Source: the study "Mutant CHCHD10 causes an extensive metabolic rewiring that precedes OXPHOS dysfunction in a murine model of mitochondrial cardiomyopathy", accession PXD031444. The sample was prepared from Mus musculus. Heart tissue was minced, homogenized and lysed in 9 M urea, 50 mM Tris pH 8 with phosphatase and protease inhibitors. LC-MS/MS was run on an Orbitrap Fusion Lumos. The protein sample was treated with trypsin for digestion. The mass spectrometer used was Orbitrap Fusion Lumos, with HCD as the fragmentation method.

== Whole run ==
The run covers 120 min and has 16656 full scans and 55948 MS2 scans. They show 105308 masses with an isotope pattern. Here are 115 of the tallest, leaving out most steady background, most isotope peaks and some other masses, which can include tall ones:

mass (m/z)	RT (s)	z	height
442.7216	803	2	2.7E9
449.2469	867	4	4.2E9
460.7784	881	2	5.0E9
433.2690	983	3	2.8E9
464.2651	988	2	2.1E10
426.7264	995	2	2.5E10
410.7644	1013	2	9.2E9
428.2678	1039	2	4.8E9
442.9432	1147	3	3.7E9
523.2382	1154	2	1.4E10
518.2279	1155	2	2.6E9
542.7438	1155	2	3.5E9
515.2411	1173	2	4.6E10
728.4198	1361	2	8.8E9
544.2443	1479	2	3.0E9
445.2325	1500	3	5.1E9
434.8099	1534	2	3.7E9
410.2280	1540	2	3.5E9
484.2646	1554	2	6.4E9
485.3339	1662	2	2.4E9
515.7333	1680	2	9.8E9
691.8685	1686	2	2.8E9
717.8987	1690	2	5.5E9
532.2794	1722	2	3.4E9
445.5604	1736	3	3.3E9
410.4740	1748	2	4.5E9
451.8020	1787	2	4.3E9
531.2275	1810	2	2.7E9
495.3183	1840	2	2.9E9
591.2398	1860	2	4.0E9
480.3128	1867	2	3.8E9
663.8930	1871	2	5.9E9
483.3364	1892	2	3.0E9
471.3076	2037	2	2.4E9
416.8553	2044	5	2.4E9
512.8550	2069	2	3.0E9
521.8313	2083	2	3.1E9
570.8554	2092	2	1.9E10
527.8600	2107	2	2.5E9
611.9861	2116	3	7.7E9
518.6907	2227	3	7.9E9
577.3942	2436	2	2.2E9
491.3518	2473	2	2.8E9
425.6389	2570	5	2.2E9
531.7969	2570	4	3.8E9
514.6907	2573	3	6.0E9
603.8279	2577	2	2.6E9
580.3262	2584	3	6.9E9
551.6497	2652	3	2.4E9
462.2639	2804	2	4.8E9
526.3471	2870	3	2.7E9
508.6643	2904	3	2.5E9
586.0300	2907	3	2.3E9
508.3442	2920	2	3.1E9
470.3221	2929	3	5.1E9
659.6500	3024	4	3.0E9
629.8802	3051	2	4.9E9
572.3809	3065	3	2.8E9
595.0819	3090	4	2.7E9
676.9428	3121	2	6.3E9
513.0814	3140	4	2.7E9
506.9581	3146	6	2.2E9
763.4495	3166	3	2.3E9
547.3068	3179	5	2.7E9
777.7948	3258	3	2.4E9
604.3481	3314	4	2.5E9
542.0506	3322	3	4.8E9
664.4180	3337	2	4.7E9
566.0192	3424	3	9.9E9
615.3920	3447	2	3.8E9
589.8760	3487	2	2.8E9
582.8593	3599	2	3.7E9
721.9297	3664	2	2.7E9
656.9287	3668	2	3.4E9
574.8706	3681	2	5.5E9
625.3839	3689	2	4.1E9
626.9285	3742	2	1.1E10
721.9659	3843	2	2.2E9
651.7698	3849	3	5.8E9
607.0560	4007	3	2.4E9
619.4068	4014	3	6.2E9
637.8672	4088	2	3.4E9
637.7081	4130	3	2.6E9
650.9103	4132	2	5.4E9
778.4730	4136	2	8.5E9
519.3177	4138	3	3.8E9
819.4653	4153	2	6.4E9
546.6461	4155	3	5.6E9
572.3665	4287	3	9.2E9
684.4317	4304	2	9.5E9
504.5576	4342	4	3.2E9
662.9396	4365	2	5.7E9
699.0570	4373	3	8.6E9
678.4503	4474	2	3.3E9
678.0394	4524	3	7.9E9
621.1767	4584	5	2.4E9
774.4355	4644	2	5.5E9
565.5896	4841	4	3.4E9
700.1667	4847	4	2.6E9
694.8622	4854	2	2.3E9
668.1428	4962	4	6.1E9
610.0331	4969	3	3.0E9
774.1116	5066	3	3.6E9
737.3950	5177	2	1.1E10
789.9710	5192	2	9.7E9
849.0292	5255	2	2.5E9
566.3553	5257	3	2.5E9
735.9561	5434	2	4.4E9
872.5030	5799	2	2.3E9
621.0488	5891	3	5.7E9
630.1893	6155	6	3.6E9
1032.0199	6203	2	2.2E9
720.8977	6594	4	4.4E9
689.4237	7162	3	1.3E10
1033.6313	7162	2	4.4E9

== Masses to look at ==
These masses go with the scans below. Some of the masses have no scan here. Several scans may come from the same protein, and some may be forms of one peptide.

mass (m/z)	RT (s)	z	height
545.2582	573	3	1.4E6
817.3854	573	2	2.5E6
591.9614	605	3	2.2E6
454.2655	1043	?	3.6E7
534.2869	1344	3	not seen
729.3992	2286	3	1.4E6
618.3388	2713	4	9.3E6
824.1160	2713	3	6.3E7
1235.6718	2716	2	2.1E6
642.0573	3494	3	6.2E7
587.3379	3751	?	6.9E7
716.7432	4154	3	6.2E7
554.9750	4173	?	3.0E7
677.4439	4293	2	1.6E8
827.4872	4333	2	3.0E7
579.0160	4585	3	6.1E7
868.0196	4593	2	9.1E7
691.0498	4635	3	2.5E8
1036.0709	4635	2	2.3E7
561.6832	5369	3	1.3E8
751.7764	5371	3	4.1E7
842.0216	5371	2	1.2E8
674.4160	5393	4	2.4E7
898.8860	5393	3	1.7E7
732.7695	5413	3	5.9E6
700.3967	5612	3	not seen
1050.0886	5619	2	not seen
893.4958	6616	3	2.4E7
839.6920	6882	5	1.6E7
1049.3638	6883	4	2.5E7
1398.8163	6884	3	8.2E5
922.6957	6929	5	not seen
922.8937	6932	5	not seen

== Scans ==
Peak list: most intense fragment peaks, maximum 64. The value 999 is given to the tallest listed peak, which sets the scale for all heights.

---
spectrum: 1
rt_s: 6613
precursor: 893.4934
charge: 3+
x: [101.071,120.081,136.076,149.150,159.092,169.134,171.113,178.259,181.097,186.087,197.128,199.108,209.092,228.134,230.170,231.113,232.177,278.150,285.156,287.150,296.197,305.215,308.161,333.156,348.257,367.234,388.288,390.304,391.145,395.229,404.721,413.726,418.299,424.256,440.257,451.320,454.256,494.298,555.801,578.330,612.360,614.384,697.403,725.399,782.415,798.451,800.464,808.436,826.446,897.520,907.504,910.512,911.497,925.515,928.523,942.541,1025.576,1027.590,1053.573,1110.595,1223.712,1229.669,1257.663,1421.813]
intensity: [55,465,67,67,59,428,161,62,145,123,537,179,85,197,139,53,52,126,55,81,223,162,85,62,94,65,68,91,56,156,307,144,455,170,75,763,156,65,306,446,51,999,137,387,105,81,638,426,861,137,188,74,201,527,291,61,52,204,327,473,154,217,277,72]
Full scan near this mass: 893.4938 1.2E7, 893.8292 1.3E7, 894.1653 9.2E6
Sequence: [+304.2071]-LC[+57.0215]FTVQGFPTPVVQWYK[+304.2071] (99%)
Source protein: Myomesin 2 (Myom2, Q14BI5)
Fragment assignments: 101.071 is immonium Q | 120.081 is immonium F | 136.076 is immonium Y | 159.092 is immonium W | 169.134 is int PV-CO | 171.113 is int PT-CO | 181.097 is int PT-H2O | 186.087 is int QG | 197.128 is int PV | 199.108 is int PT | 228.134 is int VQ | 285.156 is int VQG | 296.197 is int PVV | 305.215 is tag ion | 333.156 is int QGF | 390.304 is a1 | 395.229 is int PTPV | 418.299 is b1 | 424.256 is int PVVQ | 451.320 is y1 | 494.298 is int PTPVV | 578.330 is b2 | 612.360 is y7++ | 614.384 is y2 | 697.403 is a3 | 725.399 is b3 | 798.451 is a4 | 800.464 is y3 | 808.436 is b4-H2O | 826.446 is b4 | 897.520 is a5 | 907.504 is b5-H2O | 910.512 is y4-H2O | 911.497 is y4-NH3 | 925.515 is b5 | 928.523 is y4 | 1025.576 is a6 | 1027.590 is y5 | 1053.573 is b6 | 1110.595 is b7 | 1223.712 is y7 | 1229.669 is a8 | 1257.663 is b8 | 1421.813 is y9

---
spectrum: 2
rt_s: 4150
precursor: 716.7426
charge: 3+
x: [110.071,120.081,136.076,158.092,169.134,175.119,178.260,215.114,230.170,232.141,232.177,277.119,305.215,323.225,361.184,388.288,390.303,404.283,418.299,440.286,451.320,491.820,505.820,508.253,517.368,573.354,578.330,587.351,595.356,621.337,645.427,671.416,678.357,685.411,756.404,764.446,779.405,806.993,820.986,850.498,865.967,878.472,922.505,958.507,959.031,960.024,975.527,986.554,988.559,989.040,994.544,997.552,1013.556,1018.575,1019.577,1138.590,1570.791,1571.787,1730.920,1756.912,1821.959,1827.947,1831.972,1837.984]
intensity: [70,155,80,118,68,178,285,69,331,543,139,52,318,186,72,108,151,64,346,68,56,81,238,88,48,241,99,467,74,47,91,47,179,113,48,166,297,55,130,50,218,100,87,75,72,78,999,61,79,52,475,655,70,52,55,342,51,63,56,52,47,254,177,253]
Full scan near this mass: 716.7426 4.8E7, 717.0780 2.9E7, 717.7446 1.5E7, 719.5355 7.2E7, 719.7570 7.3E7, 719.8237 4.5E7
Sequence: [+304.2071]-IC[+57.0215]K[+304.2071]YPVTGLFEGR (99%)
Source protein: Myomesin 2 (Myom2, Q14BI5)
Fragment assignments: 120.081 is immonium F | 136.076 is immonium Y | 158.092 is y1-NH3 | 175.119 is y1 | 215.114 is y2-NH3 | 232.141 is y2 | 277.119 is int FE | 305.215 is tag ion | 361.184 is y3 | 390.303 is a1 | 418.299 is b1 | 505.820 is b3++ | 508.253 is y4 | 578.330 is b2 | 587.351 is b4++ | 621.337 is y5 | 678.357 is y6 | 685.411 is b6++ | 756.404 is int C[+57.0215]K[+304.2071]Y | 764.446 is b8++ | 779.405 is y7 | 820.986 is b9++ | 865.967 is y12++ | 878.472 is y8 | 958.507 is y9-NH3 | 975.527 is y9 | 1138.590 is y10 | 1730.920 is y12

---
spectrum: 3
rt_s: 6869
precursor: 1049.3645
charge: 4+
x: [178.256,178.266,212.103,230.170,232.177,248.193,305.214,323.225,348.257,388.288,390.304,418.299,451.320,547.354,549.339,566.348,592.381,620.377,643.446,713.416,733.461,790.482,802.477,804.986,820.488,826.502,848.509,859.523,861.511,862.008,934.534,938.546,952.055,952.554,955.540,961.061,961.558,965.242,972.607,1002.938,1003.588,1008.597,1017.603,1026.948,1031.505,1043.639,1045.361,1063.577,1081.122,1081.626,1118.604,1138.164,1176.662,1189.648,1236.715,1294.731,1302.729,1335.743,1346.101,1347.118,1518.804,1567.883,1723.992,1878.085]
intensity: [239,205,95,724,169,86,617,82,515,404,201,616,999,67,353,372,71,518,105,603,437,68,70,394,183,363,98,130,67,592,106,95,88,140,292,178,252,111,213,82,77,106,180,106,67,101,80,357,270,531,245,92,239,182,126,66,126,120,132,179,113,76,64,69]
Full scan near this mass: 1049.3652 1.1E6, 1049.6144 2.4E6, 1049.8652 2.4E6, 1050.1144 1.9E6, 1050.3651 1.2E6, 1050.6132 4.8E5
Sequence: [+304.2071]-LMALSNEIK[+304.2071]NPTIPLK[+304.2071]SELAYEIFDK[+304.2071] (99%)
Source protein: Myomesin 2 (Myom2, Q14BI5)
Fragment assignments: 212.103 is int NP | 305.214 is tag ion | 390.304 is a1 | 418.299 is b1 | 451.320 is y1 | 547.354 is int K[+304.2071]N | 549.339 is b2 | 566.348 is y2 | 592.381 is a3 | 620.377 is b3 | 643.446 is int PLK[+304.2071] | 713.416 is y3 | 733.461 is b4 | 802.477 is b5-H2O | 804.986 is b9++ | 820.488 is b5 | 826.502 is y4 | 859.523 is int PLK[+304.2071]SE | 862.008 is b10++ | 934.534 is b6 | 952.055 is b12-H2O++ | 952.554 is b12-NH3++ | 955.540 is y5 | 961.061 is b12++ | 961.558 is b12++ 13C | 972.607 is int PLK[+304.2071]SEL | 1008.597 is b13-H2O++ | 1017.603 is b13++ | 1063.577 is b7 | 1081.122 is y13++ | 1081.626 is y13++ 13C | 1118.604 is y6 | 1176.662 is b8 | 1189.648 is y7 | 1236.715 is y16++ | 1302.729 is y8 | 1518.804 is y10

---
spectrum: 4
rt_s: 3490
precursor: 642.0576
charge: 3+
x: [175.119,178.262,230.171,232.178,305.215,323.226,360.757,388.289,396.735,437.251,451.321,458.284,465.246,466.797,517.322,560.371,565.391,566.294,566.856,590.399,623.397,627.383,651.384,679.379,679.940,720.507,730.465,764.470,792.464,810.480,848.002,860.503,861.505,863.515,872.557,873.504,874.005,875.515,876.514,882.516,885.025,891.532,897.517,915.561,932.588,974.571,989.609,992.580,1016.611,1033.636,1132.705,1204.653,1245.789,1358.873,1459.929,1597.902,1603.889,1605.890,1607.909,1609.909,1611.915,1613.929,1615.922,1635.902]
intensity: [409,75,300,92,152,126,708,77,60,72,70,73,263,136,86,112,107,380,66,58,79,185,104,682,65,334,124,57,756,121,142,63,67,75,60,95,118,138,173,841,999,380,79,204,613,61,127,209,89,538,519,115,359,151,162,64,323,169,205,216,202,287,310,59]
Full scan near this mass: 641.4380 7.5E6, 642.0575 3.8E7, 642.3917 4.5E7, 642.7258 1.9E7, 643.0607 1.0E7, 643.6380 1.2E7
Sequence: [+304.2071]-C[+57.0215]TLLVTPDLK[+304.2071]R (99%)
Source protein: Myomesin 2 (Myom2, Q14BI5)
Fragment assignments: 175.119 is y1 | 305.215 is tag ion | 360.757 is y3++ | 437.251 is a1 | 458.284 is y5-NH3++ | 465.246 is b1 | 466.797 is y5++ | 517.322 is y6++ | 566.294 is b2 | 566.856 is y7++ | 590.399 is y2-NH3 | 623.397 is y8++ | 651.384 is a3 | 679.379 is b3 | 679.940 is y9++ | 720.507 is y3 | 730.465 is y10++ | 764.470 is a4 | 792.464 is b4 | 891.532 is b5 | 915.561 is y5-NH3 | 932.588 is y5 | 974.571 is b6-H2O | 992.580 is b6 | 1016.611 is y6-NH3 | 1033.636 is y6 | 1132.705 is y7 | 1204.653 is b8 | 1245.789 is y8 | 1358.873 is y9 | 1459.929 is y10

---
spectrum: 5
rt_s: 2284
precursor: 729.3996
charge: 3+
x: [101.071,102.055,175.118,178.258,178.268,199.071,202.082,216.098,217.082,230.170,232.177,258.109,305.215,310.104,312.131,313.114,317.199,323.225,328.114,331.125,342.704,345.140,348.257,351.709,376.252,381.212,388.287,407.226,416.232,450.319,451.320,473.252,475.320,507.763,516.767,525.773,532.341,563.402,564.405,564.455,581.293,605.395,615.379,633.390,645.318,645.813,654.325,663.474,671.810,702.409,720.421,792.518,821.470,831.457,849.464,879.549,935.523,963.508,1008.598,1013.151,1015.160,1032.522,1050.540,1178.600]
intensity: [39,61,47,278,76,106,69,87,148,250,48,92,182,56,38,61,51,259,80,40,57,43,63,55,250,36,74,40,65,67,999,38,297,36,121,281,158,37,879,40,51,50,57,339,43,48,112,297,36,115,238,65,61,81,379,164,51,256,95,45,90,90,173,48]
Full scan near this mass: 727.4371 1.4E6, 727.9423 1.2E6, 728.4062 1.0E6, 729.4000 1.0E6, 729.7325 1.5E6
Sequence: [+304.2071]-AVGTSENSQESEVIK[+304.2071] (99%)
Source protein: Myomesin 2 (Myom2, Q14BI5)
Fragment assignments: 101.071 is immonium Q | 102.055 is immonium E | 199.071 is int SE-H2O | 202.082 is int NS | 216.098 is int SQ | 217.082 is int SE | 258.109 is int QE | 305.215 is tag ion | 313.114 is int SEN-H2O | 331.125 is int SEN | 345.140 is int SQE | 348.257 is a1 | 376.252 is b1 | 451.320 is y1 | 475.320 is b2 | 532.341 is b3 | 564.405 is y2 | 605.395 is a4 | 615.379 is b4-H2O | 633.390 is b4 | 663.474 is y3 | 702.409 is b5-H2O | 720.421 is b5 | 792.518 is y4 | 821.470 is a6 | 831.457 is b6-H2O | 849.464 is b6 | 879.549 is y5 | 963.508 is b7 | 1008.598 is y6 | 1032.522 is b8-H2O | 1050.540 is b8 | 1178.600 is b9

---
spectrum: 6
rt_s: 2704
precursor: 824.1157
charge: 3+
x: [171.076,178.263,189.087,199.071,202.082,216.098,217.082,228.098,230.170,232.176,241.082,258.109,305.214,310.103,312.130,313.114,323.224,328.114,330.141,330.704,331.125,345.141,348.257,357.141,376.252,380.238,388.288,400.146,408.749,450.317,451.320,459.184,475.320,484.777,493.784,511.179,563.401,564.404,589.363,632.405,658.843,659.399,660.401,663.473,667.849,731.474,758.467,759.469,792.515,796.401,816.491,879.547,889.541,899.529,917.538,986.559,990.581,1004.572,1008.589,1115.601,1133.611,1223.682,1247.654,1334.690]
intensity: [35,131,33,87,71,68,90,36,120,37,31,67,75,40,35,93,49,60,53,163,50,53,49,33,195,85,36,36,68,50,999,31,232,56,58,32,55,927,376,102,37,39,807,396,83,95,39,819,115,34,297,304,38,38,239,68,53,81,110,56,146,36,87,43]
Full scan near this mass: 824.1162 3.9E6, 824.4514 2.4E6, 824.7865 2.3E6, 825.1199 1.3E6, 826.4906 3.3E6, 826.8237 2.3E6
Against scan 5, the neutral mass is about 284.15 Da heavier. Recurring here: scan 5's b1, b2, y1, y2, y3, y4, y5 and y6. Shifted by that mass: that scan's b3 to 816.491 (b6 here), b4 to 917.538 (b7 here), b5 to 1004.572 (b8 here), b6 to 1133.611 (b9 here), b7 to 1247.654 (b10 here).
Sequence: [+304.2071]-AVNAVGTSENSQESEVIK[+304.2071] (99%)
Source protein: Myomesin 2 (Myom2, Q14BI5)
Fragment assignments: 171.076 is int TS-H2O | 189.087 is int TS | 199.071 is int SE-H2O | 202.082 is int NS | 216.098 is int SQ | 217.082 is int SE | 258.109 is int QE | 305.214 is tag ion | 312.130 is int NSQ-H2O | 313.114 is int SEN-H2O | 330.141 is int NSQ | 331.125 is int SEN | 345.141 is int SQE | 348.257 is a1 | 376.252 is b1 | 451.320 is y1 | 459.184 is int ENSQ | 475.320 is b2 | 564.404 is y2 | 589.363 is b3 | 632.405 is a4 | 660.401 is b4 | 663.473 is y3 | 731.474 is a5 | 759.469 is b5 | 792.515 is y4 | 816.491 is b6 | 879.547 is y5 | 889.541 is a7 | 899.529 is b7-H2O | 917.538 is b7 | 986.559 is b8-H2O | 990.581 is y6-H2O | 1004.572 is b8 | 1008.589 is y6 | 1115.601 is b9-H2O | 1133.611 is b9 | 1223.682 is y8 | 1247.654 is b10 | 1334.690 is b11

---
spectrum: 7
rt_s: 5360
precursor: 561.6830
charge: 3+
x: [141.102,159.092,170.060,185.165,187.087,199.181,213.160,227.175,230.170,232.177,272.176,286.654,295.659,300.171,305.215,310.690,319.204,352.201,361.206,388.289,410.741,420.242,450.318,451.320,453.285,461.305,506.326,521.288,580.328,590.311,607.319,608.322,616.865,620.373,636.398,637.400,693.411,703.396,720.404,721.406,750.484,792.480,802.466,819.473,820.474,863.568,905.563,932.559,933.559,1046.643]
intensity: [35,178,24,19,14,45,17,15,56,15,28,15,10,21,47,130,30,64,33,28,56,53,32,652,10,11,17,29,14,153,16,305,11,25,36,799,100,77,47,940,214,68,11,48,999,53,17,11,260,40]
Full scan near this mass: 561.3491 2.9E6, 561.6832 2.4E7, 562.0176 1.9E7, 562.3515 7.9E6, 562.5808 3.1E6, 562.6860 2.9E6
Sequence: [+304.2071]-DTSLVILWK[+304.2071] (99%)
Source protein: Myomesin 2 (Myom2, Q14BI5)
Fragment assignments: 159.092 is immonium W | 185.165 is int LV-CO | 199.181 is int IL-CO | 213.160 is int LV | 227.175 is int IL | 272.176 is int LW-CO | 300.171 is int LW | 305.215 is tag ion | 310.690 is y2-NH3++ | 319.204 is y2++ | 420.242 is b1 | 451.320 is y1 | 521.288 is b2 | 580.328 is a3 | 590.311 is b3-H2O | 608.322 is b3 | 620.373 is y2-NH3 | 637.400 is y2 | 693.411 is a4 | 703.396 is b4-H2O | 721.406 is b4 | 750.484 is y3 | 792.480 is a5 | 802.466 is b5-H2O | 820.474 is b5 | 863.568 is y4 | 905.563 is a6 | 933.559 is b6 | 1046.643 is b7

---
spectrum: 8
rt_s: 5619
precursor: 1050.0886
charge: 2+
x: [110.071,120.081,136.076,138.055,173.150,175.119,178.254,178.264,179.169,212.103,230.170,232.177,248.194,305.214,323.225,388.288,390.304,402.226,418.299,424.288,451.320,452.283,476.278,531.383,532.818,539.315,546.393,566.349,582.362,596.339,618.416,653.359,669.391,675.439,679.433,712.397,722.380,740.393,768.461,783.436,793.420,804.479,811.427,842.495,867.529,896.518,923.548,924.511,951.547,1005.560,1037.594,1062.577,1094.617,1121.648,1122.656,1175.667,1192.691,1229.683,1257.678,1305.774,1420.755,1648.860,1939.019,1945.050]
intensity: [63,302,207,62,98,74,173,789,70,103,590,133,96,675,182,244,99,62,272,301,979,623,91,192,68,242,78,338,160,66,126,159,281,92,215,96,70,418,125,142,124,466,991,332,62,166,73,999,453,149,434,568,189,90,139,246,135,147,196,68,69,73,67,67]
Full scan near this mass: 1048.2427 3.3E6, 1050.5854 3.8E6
Sequence: [+304.2071]-FSGGSAIIGYYLDK[+304.2071] (99%)
Source protein: Myomesin 2 (Myom2, Q14BI5)
Fragment assignments: 120.081 is immonium F | 136.076 is immonium Y | 305.214 is tag ion | 424.288 is a1 | 451.320 is y1 | 452.283 is b1 | 539.315 is b2 | 566.349 is y2 | 596.339 is b3 | 653.359 is b4 | 679.433 is y3 | 712.397 is a5 | 722.380 is b5-H2O | 740.393 is b5 | 783.436 is a6 | 793.420 is b6-H2O | 811.427 is b6 | 842.495 is y4 | 896.518 is a7 | 924.511 is b7 | 1005.560 is y5 | 1037.594 is b8 | 1062.577 is y6 | 1094.617 is b9 | 1175.667 is y7 | 1229.683 is a10 | 1257.678 is b10 | 1420.755 is b11 | 1648.860 is b13
Likely also present: [+304.2071]-LISGEFIGALAM[+15.9949]SEPNAGSDVVSMK[+304.2071] [z=3] - 531.383 is b2 | 582.362 is y2 | 618.416 is b3 | 669.391 is y3 | 675.439 is b4 | 768.461 is y4 | 804.479 is b5 | 867.529 is y5 | 951.547 is b6 | 1121.648 is b8 | 1192.691 is b9 | 1305.774 is b10

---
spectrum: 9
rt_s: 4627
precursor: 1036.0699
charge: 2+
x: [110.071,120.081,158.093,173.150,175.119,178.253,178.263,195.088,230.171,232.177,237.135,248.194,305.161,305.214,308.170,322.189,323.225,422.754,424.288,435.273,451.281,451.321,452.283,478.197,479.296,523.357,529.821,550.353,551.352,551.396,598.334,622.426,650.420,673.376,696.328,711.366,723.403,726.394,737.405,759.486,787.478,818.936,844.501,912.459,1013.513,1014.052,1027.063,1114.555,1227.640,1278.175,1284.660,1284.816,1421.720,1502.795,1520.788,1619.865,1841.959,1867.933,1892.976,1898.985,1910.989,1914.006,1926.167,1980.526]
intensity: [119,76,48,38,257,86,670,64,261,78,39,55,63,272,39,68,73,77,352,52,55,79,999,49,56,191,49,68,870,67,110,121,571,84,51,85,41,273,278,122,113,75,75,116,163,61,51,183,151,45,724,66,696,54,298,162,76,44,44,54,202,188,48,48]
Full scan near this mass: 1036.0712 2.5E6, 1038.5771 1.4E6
Sequence: [+304.2071]-FVVHGLTTGEQYIFR (99%)
Source protein: Myomesin 2 (Myom2, Q14BI5)
Fragment assignments: 110.071 is immonium H | 120.081 is immonium F | 158.093 is y1-NH3 | 175.119 is y1 | 195.088 is int HG | 237.135 is int VH | 305.161 is y2-NH3 | 305.214 is tag ion | 308.170 is int HGL | 322.189 is y2 | 424.288 is a1 | 435.273 is y3 | 452.283 is b1 | 478.197 is int GEQY | 523.357 is a2 | 529.821 is b7++ | 551.352 is b2 | 598.334 is y4 | 622.426 is a3 | 650.420 is b3 | 673.376 is b10++ | 711.366 is y12++ | 726.394 is y5 | 737.405 is b11++ | 759.486 is a4 | 787.478 is b4 | 818.936 is b12++ | 844.501 is b5 | 912.459 is y7 | 1013.513 is y8 | 1027.063 is p-H2O++ | 1114.555 is y9 | 1227.640 is y10 | 1284.660 is y11 | 1421.720 is y12 | 1520.788 is y13 | 1619.865 is y14

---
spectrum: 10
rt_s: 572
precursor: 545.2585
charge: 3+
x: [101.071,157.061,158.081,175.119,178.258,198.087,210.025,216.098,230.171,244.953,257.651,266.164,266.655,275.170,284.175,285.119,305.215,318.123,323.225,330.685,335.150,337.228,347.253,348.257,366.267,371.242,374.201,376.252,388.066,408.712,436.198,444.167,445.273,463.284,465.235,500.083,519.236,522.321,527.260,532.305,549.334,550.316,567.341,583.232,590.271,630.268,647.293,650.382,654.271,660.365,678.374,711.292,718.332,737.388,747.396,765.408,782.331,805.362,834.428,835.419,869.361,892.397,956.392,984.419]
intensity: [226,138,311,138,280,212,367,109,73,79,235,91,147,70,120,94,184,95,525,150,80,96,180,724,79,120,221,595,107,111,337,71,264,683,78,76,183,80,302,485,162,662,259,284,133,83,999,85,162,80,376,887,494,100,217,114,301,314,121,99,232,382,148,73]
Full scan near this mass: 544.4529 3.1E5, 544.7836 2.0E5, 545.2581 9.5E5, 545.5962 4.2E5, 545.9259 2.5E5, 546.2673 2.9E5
Sequence: [+304.2071]-ASSQSSAGAM[+15.9949]TC[+57.0215]R (99%)
Source protein: Myomesin 2 (Myom2, Q14BI5)
Fragment assignments: 101.071 is immonium Q | 175.119 is y1 | 198.087 is int SQ-H2O | 216.098 is int SQ | 305.215 is tag ion | 318.123 is y2-NH3 | 335.150 is y2 | 348.257 is a1 | 376.252 is b1 | 436.198 is y3 | 445.273 is b2-H2O | 463.284 is b2 | 519.236 is y4-CH4SO | 522.321 is a3 | 532.305 is b3-H2O | 550.316 is b3 | 583.232 is y4 | 590.271 is y5-CH4SO | 647.293 is y6-CH4SO | 650.382 is a4 | 654.271 is y5 | 660.365 is b4-H2O | 678.374 is b4 | 711.292 is y6 | 718.332 is y7-CH4SO | 747.396 is b5-H2O | 765.408 is b5 | 782.331 is y7 | 805.362 is y8-CH4SO | 834.428 is b6-H2O | 835.419 is b6-NH3 | 869.361 is y8 | 892.397 is y9-CH4SO | 956.392 is y9

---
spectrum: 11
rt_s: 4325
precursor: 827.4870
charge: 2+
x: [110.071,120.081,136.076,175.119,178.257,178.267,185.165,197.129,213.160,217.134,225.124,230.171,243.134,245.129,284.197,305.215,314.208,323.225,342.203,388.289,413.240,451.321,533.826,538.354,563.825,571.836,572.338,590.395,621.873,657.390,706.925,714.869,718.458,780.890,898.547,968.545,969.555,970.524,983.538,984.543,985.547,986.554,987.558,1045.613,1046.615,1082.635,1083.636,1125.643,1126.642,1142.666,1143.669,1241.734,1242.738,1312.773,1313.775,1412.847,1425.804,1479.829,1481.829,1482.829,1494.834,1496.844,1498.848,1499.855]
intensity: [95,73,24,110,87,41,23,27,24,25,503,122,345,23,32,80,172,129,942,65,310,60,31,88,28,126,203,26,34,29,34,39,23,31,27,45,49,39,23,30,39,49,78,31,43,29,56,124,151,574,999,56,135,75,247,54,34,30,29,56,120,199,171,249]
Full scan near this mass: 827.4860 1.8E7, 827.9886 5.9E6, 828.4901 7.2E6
Sequence: [+42.0106]-SLVAVPFYQK[+304.2071]R (99%)
Source protein: Myomesin 2 (Myom2, Q14BI5)
Fragment assignments: 120.081 is immonium F | 136.076 is immonium Y | 175.119 is y1 | 185.165 is int LV-CO | 197.129 is int VP | 213.160 is int LV | 217.134 is int PF-CO | 225.124 is b2-H2O | 243.134 is b2 | 245.129 is int PF | 284.197 is int LVA | 305.215 is tag ion | 314.208 is a3 | 342.203 is b3 | 413.240 is b4 | 571.836 is y6++ | 590.395 is y2-NH3 | 718.458 is y3-NH3 | 898.547 is y4 | 1045.613 is y5 | 1125.643 is y6-NH3 | 1126.642 is y6-NH3 13C | 1142.666 is y6 | 1241.734 is y7 | 1312.773 is y8

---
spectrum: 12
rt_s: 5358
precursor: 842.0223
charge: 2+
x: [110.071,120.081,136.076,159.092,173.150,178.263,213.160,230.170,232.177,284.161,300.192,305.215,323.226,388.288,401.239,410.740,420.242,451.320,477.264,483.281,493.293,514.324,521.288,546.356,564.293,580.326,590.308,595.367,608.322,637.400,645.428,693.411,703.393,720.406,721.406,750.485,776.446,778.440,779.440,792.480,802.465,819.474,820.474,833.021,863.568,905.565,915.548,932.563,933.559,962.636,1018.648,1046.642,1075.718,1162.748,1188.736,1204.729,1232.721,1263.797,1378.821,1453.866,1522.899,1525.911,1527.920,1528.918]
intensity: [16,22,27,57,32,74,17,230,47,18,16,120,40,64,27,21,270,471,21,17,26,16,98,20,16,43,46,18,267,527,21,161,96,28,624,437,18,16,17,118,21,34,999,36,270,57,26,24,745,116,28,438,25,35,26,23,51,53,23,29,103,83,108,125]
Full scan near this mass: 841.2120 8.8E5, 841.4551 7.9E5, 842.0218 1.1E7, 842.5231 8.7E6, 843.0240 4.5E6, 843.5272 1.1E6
The same neutral mass as scan 7, at another charge and at about the same time. Shared peaks include that scan's b4, b5, b6, b7, y1, y2, y3 and y4.
Sequence: [+304.2071]-DTSLVILWK[+304.2071] (99%)
Source protein: Myomesin 2 (Myom2, Q14BI5)
Fragment assignments: 159.092 is immonium W | 213.160 is int LV | 300.192 is int SLV | 305.215 is tag ion | 401.239 is int TSLV | 420.242 is b1 | 451.320 is y1 | 493.293 is a2 | 521.288 is b2 | 580.326 is a3 | 590.308 is b3-H2O | 608.322 is b3 | 637.400 is y2 | 693.411 is a4 | 703.393 is b4-H2O | 721.406 is b4 | 750.485 is y3 | 792.480 is a5 | 802.465 is b5-H2O | 820.474 is b5 | 833.021 is p-H2O++ | 863.568 is y4 | 905.565 is a6 | 915.548 is b6-H2O | 933.559 is b6 | 962.636 is y5 | 1018.648 is a7 | 1046.642 is b7 | 1075.718 is y6 | 1162.748 is y7 | 1204.729 is a8 | 1232.721 is b8 | 1263.797 is y8

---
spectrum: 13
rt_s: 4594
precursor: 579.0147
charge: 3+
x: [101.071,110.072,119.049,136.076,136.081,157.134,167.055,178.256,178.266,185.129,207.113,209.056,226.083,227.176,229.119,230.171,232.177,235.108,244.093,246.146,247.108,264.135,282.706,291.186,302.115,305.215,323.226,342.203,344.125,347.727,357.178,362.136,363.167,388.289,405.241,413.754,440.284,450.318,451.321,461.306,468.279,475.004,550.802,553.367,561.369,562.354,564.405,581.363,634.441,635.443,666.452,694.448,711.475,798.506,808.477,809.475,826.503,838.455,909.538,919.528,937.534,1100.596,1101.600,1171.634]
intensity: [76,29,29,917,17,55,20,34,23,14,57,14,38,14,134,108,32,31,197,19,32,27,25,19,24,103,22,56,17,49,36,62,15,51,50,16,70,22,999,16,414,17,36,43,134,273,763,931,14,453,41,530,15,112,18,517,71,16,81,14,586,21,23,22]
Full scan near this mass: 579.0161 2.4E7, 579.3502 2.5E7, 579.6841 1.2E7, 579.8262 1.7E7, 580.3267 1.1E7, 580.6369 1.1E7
Sequence: [+304.2071]-YLLDQYALK[+304.2071] (99%)
Source protein: Myomesin 2 (Myom2, Q14BI5)
Fragment assignments: 101.071 is immonium Q | 136.076 is immonium Y | 157.134 is int AL-CO | 185.129 is int AL | 207.113 is int YA-CO | 227.176 is int LL | 229.119 is int LD | 235.108 is int YA | 244.093 is int DQ | 282.706 is y2++ | 305.215 is tag ion | 342.203 is int LLD | 357.178 is int LDQ | 363.167 is int QYA | 440.284 is a1 | 451.321 is y1 | 468.279 is b1 | 553.367 is a2 | 564.405 is y2 | 581.363 is b2 | 635.443 is y3 | 666.452 is a3 | 694.448 is b3 | 798.506 is y4 | 809.475 is b4 | 909.538 is y5-NH3 | 919.528 is b5-H2O | 937.534 is b5 | 1100.596 is b6 | 1101.600 is b6 13C | 1171.634 is b7

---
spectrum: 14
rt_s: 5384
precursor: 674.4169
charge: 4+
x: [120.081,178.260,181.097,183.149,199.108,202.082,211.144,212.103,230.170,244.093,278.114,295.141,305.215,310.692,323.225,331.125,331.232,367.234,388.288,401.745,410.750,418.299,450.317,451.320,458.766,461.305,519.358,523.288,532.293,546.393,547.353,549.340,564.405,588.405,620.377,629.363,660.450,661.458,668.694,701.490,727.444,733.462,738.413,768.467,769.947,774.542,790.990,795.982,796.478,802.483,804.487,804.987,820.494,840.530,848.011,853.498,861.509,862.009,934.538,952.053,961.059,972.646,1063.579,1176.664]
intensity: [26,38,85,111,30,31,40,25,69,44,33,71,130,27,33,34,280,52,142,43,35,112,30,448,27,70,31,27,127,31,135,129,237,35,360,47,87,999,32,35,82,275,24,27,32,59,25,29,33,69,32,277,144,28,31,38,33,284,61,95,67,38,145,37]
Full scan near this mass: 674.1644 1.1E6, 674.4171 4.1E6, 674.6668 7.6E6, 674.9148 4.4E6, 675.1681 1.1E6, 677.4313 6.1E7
Compared with scan 3, the neutral mass is about 1499.79 Da lighter. Recurring here: that scan's b5, b6, b7, b8, b9++, b10++, b12++ and y1. Moved by the same mass, divided by the ion's charge: scan 3's y13++ to 331.232 (y3++ here).
Sequence: [+304.2071]-LMALSNEIK[+304.2071]NPTIPLK[+304.2071] (99%)
Source protein: Myomesin 2 (Myom2, Q14BI5)
Fragment assignments: 181.097 is int PT-H2O | 183.149 is int IP-CO | 199.108 is int PT | 202.082 is int SN | 211.144 is int IP | 212.103 is int NP | 244.093 is int NE | 305.215 is tag ion | 331.125 is int SNE | 331.232 is y3++ | 418.299 is b1 | 451.320 is y1 | 519.358 is int K[+304.2071]N-CO | 546.393 is y2-H2O | 547.353 is int K[+304.2071]N | 549.340 is b2 | 564.405 is y2 | 620.377 is b3 | 661.458 is y3 | 733.462 is b4 | 774.542 is y4 | 795.982 is b9-H2O++ | 796.478 is b9-NH3++ | 802.483 is b5-H2O | 804.987 is b9++ | 820.494 is b5 | 853.498 is b10-NH3++ | 862.009 is b10++ | 934.538 is b6 | 952.053 is b12-H2O++ | 961.059 is b12++ | 972.646 is y6 | 1063.579 is b7 | 1176.664 is b8

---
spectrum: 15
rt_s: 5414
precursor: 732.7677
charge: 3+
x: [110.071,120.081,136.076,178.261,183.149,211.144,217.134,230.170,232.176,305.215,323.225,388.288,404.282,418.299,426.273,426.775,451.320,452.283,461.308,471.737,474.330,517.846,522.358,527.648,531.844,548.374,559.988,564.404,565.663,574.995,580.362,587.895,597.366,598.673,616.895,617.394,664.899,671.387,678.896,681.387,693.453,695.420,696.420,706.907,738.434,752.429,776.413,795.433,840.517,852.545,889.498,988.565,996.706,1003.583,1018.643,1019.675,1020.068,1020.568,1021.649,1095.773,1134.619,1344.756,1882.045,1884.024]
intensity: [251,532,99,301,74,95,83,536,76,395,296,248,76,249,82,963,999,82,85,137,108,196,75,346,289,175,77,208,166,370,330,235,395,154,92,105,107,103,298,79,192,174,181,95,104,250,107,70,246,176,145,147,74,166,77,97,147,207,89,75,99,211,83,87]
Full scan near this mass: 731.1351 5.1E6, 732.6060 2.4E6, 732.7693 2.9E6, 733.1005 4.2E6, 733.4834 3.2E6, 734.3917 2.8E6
Sequence: [+304.2071]-K[+304.2071]DPLMYFIEK[+304.2071] (99%)
Source protein: Myomesin 2 (Myom2, Q14BI5)
Fragment assignments: 120.081 is immonium F | 136.076 is immonium Y | 183.149 is int PL-CO | 211.144 is int PL | 305.215 is tag ion | 426.775 is b2++ | 451.320 is y1 | 531.844 is b4++ | 580.362 is y2 | 597.366 is b5++ | 678.896 is b6++ | 693.453 is y3 | 752.429 is b7++ | 840.517 is y4 | 852.545 is b2 | 1003.583 is y5 | 1134.619 is y6 | 1344.756 is y8

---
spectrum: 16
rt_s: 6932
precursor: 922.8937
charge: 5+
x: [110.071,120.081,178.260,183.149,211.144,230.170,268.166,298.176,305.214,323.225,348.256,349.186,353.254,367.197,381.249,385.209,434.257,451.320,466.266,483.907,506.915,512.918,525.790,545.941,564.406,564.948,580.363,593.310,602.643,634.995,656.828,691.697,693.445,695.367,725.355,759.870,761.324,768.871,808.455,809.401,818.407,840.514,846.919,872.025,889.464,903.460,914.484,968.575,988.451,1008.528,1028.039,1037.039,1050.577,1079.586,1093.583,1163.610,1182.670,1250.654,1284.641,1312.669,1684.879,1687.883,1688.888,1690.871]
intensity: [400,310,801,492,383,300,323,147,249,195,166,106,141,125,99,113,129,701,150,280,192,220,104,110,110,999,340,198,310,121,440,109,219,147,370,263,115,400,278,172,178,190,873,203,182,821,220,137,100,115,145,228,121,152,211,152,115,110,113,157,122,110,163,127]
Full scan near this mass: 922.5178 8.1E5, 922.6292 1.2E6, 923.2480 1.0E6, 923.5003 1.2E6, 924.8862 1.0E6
Sequence: [+304.2071]-YRGEEEPFHSVGLPIGLPLSSVIPYTHFDVQFLEK[+304.2071] as its M+1 isotope (90%)
Source protein: Myomesin 2 (Myom2, Q14BI5)
Fragment assignments: 110.071 is immonium H | 120.081 is immonium F | 183.149 is int LP-CO | 211.144 is int LP | 268.166 is int GLP | 298.176 is int PLS | 305.214 is tag ion | 381.249 is int GLPI | 385.209 is int PLSS | 451.320 is y1 | 483.907 is b9+++ | 512.918 is b10+++ | 545.941 is b11+++ | 564.948 is b12+++ | 580.363 is y2 | 602.643 is b13+++ | 634.995 is b14+++ | 656.828 is b8++ | 691.697 is b16+++ | 693.445 is y3 | 725.355 is b9++ | 759.870 is b10-H2O++ | 761.324 is int PYTHFD | 768.871 is b10++ | 809.401 is b11-H2O++ | 818.407 is b11++ | 840.514 is y4 | 846.919 is b12++ | 903.460 is b13++ | 914.484 is y12++ | 968.575 is y5 | 1008.528 is b15++ | 1028.039 is b16-H2O++ | 1037.039 is b16++ | 1093.583 is b17++ | 1182.670 is y7

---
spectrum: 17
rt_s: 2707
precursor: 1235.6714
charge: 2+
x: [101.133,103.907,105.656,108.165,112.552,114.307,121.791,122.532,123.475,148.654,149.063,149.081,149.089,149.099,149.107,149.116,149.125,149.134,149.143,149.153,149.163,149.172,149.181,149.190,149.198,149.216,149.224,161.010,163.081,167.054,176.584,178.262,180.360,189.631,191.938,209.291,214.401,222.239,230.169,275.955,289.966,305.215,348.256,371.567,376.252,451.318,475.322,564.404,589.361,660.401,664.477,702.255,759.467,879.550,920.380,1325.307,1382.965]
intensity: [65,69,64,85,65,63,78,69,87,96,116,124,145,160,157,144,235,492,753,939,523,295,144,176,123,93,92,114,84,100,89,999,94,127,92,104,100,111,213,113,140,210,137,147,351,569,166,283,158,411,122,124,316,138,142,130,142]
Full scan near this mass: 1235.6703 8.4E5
The same neutral mass as scan 6, at another charge and at about the same time. Recurring here: that scan's b1, b2, b3, b4, b5, y1, y2 and y5.
Sequence: [+304.2071]-AVNAVGTSENSQESEVIK[+304.2071] (90%)
Source protein: Myomesin 2 (Myom2, Q14BI5)
Fragment assignments: 305.215 is tag ion | 348.256 is a1 | 376.252 is b1 | 451.318 is y1 | 475.322 is b2 | 564.404 is y2 | 589.361 is b3 | 660.401 is b4 | 759.467 is b5 | 879.550 is y5

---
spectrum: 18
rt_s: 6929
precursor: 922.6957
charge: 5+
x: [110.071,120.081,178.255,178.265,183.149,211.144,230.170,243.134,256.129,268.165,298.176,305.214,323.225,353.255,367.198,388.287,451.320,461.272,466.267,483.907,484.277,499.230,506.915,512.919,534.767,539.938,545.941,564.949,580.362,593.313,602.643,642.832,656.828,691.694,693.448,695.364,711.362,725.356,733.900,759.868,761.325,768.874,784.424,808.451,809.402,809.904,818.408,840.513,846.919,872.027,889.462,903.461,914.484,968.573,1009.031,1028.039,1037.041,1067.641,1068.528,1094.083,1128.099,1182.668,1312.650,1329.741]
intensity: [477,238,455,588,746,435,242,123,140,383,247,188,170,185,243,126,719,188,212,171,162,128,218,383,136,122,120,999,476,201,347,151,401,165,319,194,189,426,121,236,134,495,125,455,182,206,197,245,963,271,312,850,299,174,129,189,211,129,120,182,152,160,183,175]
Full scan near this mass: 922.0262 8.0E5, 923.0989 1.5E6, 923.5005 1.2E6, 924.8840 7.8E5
Sequence: [+304.2071]-YRGEEEPFHSVGLPIGLPLSSVIPYTHFDVQFLEK[+304.2071] (99%)
Source protein: Myomesin 2 (Myom2, Q14BI5)
Fragment assignments: 110.071 is immonium H | 120.081 is immonium F | 183.149 is int LP-CO | 211.144 is int LP | 243.134 is int LE | 268.165 is int GLP | 298.176 is int PLS | 305.214 is tag ion | 451.320 is y1 | 483.907 is b9+++ | 484.277 is int PLSSV | 499.230 is int PYTH | 512.919 is b10+++ | 534.767 is b6++ | 545.941 is b11+++ | 564.949 is b12+++ | 580.362 is y2 | 602.643 is b13+++ | 656.828 is b8++ | 691.694 is b16+++ | 693.448 is y3 | 725.356 is b9++ | 733.900 is y9++ | 759.868 is b10-H2O++ | 761.325 is int PYTHFD | 768.874 is b10++ | 784.424 is y10++ | 809.402 is b11-H2O++ | 809.904 is b11-H2O++ 13C | 818.408 is b11++ | 840.513 is y4 | 846.919 is b12++ | 903.461 is b13++ | 914.484 is y12++ | 968.573 is y5 | 1028.039 is b16-H2O++ | 1037.041 is b16++ | 1067.641 is y6 | 1068.528 is b6 | 1182.668 is y7 | 1312.650 is b8 | 1329.741 is y8

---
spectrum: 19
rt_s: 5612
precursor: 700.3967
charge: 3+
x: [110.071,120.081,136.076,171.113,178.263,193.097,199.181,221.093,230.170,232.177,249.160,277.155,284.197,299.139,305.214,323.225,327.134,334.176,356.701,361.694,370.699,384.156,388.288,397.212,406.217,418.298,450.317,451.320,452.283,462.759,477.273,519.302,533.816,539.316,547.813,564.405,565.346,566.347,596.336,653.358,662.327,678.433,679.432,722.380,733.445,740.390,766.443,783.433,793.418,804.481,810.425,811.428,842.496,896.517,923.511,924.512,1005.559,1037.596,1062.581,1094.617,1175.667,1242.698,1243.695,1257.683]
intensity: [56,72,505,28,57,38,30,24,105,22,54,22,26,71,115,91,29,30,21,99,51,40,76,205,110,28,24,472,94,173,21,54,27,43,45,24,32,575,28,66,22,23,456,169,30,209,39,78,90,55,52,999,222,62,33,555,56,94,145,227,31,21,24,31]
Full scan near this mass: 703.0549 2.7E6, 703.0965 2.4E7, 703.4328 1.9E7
The same neutral mass as scan 8, in a different charge state and at about the same time. Shared peaks include that scan's b10, y1, y2, y3, y4, y5, y6 and y7.
Sequence: [+304.2071]-FSGGSAIIGYYLDK[+304.2071] (99%)
Source protein: Myomesin 2 (Myom2, Q14BI5)
Fragment assignments: 120.081 is immonium F | 136.076 is immonium Y | 171.113 is int IG | 193.097 is int GY-CO | 221.093 is int GY | 249.160 is int YL-CO | 277.155 is int YL | 284.197 is int IIG | 299.139 is int YY-CO | 305.214 is tag ion | 327.134 is int YY | 334.176 is int IGY | 384.156 is int GYY | 451.320 is y1 | 452.283 is b1 | 539.316 is b2 | 566.347 is y2 | 596.336 is b3 | 653.358 is b4 | 679.432 is y3 | 722.380 is b5-H2O | 740.390 is b5 | 783.433 is a6 | 793.418 is b6-H2O | 811.428 is b6 | 842.496 is y4 | 896.517 is a7 | 924.512 is b7 | 1005.559 is y5 | 1037.596 is b8 | 1062.581 is y6 | 1094.617 is b9 | 1175.667 is y7 | 1257.683 is b10

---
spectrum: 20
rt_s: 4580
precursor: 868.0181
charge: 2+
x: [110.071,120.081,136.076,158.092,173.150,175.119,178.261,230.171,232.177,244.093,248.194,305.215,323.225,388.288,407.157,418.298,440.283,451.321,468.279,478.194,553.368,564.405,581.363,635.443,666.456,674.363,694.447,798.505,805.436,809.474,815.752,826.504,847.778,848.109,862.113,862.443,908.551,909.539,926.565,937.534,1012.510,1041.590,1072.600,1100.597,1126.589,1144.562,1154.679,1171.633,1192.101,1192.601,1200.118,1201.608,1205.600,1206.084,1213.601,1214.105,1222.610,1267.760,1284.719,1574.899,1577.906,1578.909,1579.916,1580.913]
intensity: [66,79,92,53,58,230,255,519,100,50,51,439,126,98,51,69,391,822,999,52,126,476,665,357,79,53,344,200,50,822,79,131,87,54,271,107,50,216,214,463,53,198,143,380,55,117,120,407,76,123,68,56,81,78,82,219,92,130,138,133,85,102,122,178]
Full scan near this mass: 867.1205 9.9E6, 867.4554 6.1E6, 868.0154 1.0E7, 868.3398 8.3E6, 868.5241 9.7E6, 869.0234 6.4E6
Same neutral mass as scan 13, at another charge and at about the same time. The peaks in common include that scan's b4, b5, b6, b7, y1, y2, y3 and y4.
Sequence: [+304.2071]-YLLDQYALK[+304.2071] (99%)
Source protein: Myomesin 2 (Myom2, Q14BI5)
Fragment assignments: 136.076 is immonium Y | 244.093 is int DQ | 305.215 is tag ion | 407.157 is int DQY | 440.283 is a1 | 451.321 is y1 | 468.279 is b1 | 478.194 is int DQYA | 553.368 is a2 | 564.405 is y2 | 581.363 is b2 | 635.443 is y3 | 666.456 is a3 | 694.447 is b3 | 798.505 is y4 | 809.474 is b4 | 909.539 is y5-NH3 | 926.565 is y5 | 937.534 is b5 | 1041.590 is y6 | 1072.600 is a6 | 1100.597 is b6 | 1154.679 is y7 | 1171.633 is b7 | 1267.760 is y8 | 1284.719 is b8

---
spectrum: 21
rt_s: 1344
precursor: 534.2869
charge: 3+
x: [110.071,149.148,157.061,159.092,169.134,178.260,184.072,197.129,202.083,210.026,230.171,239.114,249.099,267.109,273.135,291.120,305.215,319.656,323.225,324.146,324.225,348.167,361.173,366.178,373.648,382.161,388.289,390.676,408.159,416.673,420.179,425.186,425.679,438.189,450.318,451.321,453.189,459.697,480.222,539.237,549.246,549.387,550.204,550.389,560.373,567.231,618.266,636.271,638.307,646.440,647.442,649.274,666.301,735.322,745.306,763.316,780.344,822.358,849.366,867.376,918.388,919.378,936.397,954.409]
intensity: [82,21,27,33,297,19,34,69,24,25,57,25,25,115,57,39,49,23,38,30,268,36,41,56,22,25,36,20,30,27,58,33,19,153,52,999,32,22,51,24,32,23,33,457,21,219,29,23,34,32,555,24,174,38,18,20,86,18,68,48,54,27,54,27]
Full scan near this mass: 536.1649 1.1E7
Sequence: NWHEVNSSPVK[+304.2071] (99%)
Source protein: Myomesin 2 (Myom2, Q14BI5)
Fragment assignments: 110.071 is immonium H | 159.092 is immonium W | 169.134 is int PV-CO | 184.072 is int NS-H2O | 197.129 is int PV | 202.083 is int NS | 239.114 is int HE-CO | 249.099 is int HE-H2O | 267.109 is int HE | 273.135 is a2 | 305.215 is tag ion | 324.146 is int WH | 324.225 is y3++ | 348.167 is int HEV-H2O | 366.178 is int HEV | 382.161 is b6-NH3++ | 390.676 is b6++ | 420.179 is b3-H2O | 425.186 is b7-H2O++ | 425.679 is b7-NH3++ | 438.189 is b3 | 451.321 is y1 | 453.189 is int WHE | 480.222 is int HEVN | 539.237 is a4 | 550.204 is b4-NH3 | 550.389 is y2 | 567.231 is b4 | 638.307 is a5 | 647.442 is y3 | 649.274 is b5-NH3 | 666.301 is b5 | 763.316 is b6-NH3 | 780.344 is b6 | 849.366 is b7-H2O | 867.376 is b7 | 936.397 is b8-H2O | 954.409 is b8

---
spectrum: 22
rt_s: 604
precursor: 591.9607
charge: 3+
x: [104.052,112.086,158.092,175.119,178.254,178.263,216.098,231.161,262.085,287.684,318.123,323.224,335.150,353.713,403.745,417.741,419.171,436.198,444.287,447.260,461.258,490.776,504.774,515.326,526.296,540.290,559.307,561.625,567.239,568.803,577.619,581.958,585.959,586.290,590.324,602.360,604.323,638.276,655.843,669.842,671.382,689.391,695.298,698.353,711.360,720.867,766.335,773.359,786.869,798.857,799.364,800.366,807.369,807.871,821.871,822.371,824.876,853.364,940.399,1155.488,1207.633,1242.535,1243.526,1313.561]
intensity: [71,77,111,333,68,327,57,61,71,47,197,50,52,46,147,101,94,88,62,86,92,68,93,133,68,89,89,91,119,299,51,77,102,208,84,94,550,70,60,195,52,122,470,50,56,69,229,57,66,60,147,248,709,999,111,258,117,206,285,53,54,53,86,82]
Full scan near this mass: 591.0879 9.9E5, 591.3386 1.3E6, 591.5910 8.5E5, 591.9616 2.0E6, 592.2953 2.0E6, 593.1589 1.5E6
Compared with scan 10, this peptide measures about 140.11 Da heavier. Recurring here: that scan's y1, y2 and y3.
Sequence: [+304.2071]-RASSQSSAGAMTC[+57.0215]R (99%)
Source protein: Myomesin 2 (Myom2, Q14BI5)
Fragment assignments: 104.052 is immonium M | 112.086 is immonium R-NH3 | 158.092 is y1-NH3 | 175.119 is y1 | 216.098 is int SQ | 231.161 is b1++ | 262.085 is int TC[+57.0215] | 318.123 is y2-NH3 | 335.150 is y2 | 353.713 is b4++ | 417.741 is b5++ | 419.171 is y3-NH3 | 436.198 is y3 | 461.258 is b6++ | 504.774 is b7++ | 515.326 is b2-NH3 | 540.290 is b8++ | 567.239 is y4 | 568.803 is b9++ | 585.959 is p-H2O+++ | 586.290 is p-NH3+++ | 602.360 is b3-NH3 | 604.323 is b10++ | 638.276 is y5 | 669.842 is b11++ | 689.391 is b4-NH3 | 695.298 is y6 | 711.360 is b12-H2O++ | 766.335 is y7 | 853.364 is y8 | 940.399 is y9 | 1155.488 is y11 | 1207.633 is b10 | 1313.561 is y13

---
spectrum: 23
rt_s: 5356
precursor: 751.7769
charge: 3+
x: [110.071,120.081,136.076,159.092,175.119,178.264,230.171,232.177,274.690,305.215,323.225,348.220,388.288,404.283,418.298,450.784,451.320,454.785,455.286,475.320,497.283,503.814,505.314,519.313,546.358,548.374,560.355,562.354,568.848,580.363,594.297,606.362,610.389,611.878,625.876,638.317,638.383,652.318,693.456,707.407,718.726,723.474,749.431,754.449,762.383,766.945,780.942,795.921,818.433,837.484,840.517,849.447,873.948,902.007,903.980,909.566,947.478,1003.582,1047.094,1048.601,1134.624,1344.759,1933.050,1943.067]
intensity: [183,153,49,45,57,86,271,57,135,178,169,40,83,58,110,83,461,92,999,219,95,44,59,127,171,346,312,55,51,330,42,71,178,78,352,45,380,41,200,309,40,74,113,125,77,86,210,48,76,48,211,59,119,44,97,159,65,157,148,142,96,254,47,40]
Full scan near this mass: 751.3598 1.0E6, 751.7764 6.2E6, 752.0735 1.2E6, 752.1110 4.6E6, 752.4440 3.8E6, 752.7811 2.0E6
Relative to scan 15, this peptide measures about 57.03 Da heavier. The peaks in common include that scan's y1, y2, y4, y5, y6 and y8. Moved by the same mass, divided by the ion's charge: scan 15's b2 to 909.566 (b3 here), b2++ to 455.286 (b3++ here), b4++ to 560.355 (b5++ here), b5++ to 625.876 (b6++ here), b6++ to 707.407 (b7++ here).
Sequence: [+304.2071]-GK[+304.2071]DPLMYFIEK[+304.2071] (99%)
Source protein: Myomesin 2 (Myom2, Q14BI5)
Fragment assignments: 120.081 is immonium F | 136.076 is immonium Y | 305.215 is tag ion | 451.320 is y1 | 455.286 is b3++ | 503.814 is b4++ | 560.355 is b5++ | 562.354 is y2-H2O | 580.363 is y2 | 625.876 is b6++ | 652.318 is int PLMYF | 707.407 is b7++ | 780.942 is b8++ | 837.484 is b9++ | 840.517 is y4 | 902.007 is b10++ | 909.566 is b3 | 1003.582 is y5 | 1134.624 is y6 | 1344.759 is y8

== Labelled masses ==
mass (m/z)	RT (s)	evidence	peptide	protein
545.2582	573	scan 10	[+304.2071]-ASSQSSAGAM[+15.9949]TC[+57.0215]R	Myom2
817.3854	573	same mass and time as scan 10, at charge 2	[+304.2071]-ASSQSSAGAM[+15.9949]TC[+57.0215]R	Myom2
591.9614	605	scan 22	[+304.2071]-RASSQSSAGAMTC[+57.0215]R	Myom2
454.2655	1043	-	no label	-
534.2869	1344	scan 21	NWHEVNSSPVK[+304.2071]	Myom2
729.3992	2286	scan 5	[+304.2071]-AVGTSENSQESEVIK[+304.2071]	Myom2
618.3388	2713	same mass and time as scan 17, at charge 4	[+304.2071]-AVNAVGTSENSQESEVIK[+304.2071]	Myom2
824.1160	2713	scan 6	[+304.2071]-AVNAVGTSENSQESEVIK[+304.2071]	Myom2
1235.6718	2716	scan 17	[+304.2071]-AVNAVGTSENSQESEVIK[+304.2071]	Myom2
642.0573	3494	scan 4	[+304.2071]-C[+57.0215]TLLVTPDLK[+304.2071]R	Myom2
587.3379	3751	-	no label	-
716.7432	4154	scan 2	[+304.2071]-IC[+57.0215]K[+304.2071]YPVTGLFEGR	Myom2
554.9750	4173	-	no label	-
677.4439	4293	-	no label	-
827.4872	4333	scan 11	[+42.0106]-SLVAVPFYQK[+304.2071]R	Myom2
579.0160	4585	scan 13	[+304.2071]-YLLDQYALK[+304.2071]	Myom2
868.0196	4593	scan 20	[+304.2071]-YLLDQYALK[+304.2071]	Myom2
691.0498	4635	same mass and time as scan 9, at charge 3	[+304.2071]-FVVHGLTTGEQYIFR	Myom2
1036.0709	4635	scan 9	[+304.2071]-FVVHGLTTGEQYIFR	Myom2
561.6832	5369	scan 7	[+304.2071]-DTSLVILWK[+304.2071]	Myom2
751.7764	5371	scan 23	[+304.2071]-GK[+304.2071]DPLMYFIEK[+304.2071]	Myom2
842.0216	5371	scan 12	[+304.2071]-DTSLVILWK[+304.2071]	Myom2
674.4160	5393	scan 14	[+304.2071]-LMALSNEIK[+304.2071]NPTIPLK[+304.2071]	Myom2
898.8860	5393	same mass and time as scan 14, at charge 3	[+304.2071]-LMALSNEIK[+304.2071]NPTIPLK[+304.2071]	Myom2
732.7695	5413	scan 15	[+304.2071]-K[+304.2071]DPLMYFIEK[+304.2071]	Myom2
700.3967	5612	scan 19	[+304.2071]-FSGGSAIIGYYLDK[+304.2071]	Myom2
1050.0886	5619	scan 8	[+304.2071]-FSGGSAIIGYYLDK[+304.2071]	Myom2
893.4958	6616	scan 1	[+304.2071]-LC[+57.0215]FTVQGFPTPVVQWYK[+304.2071]	Myom2
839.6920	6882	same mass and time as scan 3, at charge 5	[+304.2071]-LMALSNEIK[+304.2071]NPTIPLK[+304.2071]SELAYEIFDK[+304.2071]	Myom2
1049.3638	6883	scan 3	[+304.2071]-LMALSNEIK[+304.2071]NPTIPLK[+304.2071]SELAYEIFDK[+304.2071]	Myom2
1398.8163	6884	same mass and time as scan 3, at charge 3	[+304.2071]-LMALSNEIK[+304.2071]NPTIPLK[+304.2071]SELAYEIFDK[+304.2071]	Myom2
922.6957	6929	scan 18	[+304.2071]-YRGEEEPFHSVGLPIGLPLSSVIPYTHFDVQFLEK[+304.2071]	Myom2
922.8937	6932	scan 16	[+304.2071]-YRGEEEPFHSVGLPIGLPLSSVIPYTHFDVQFLEK[+304.2071] as its M+1 isotope	Myom2

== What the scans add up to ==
- Scans 1, 2, 3, 4, 5, 6, 7, 8, 9, 10, 11, 12, 13, 14, 15, 16, 17, 18, 19, 20, 21, 22 and 23: 18 peptides of Myomesin 2 (Myom2, Q14BI5). These scans cover residues 2-12, 27-35, 56-69, 173-189, 249-283, 299-309, 439-451, 538-548, 669-683, 686-703, 736-749, 756-766, 826-834 and 1004-1029 of its 1463 residues.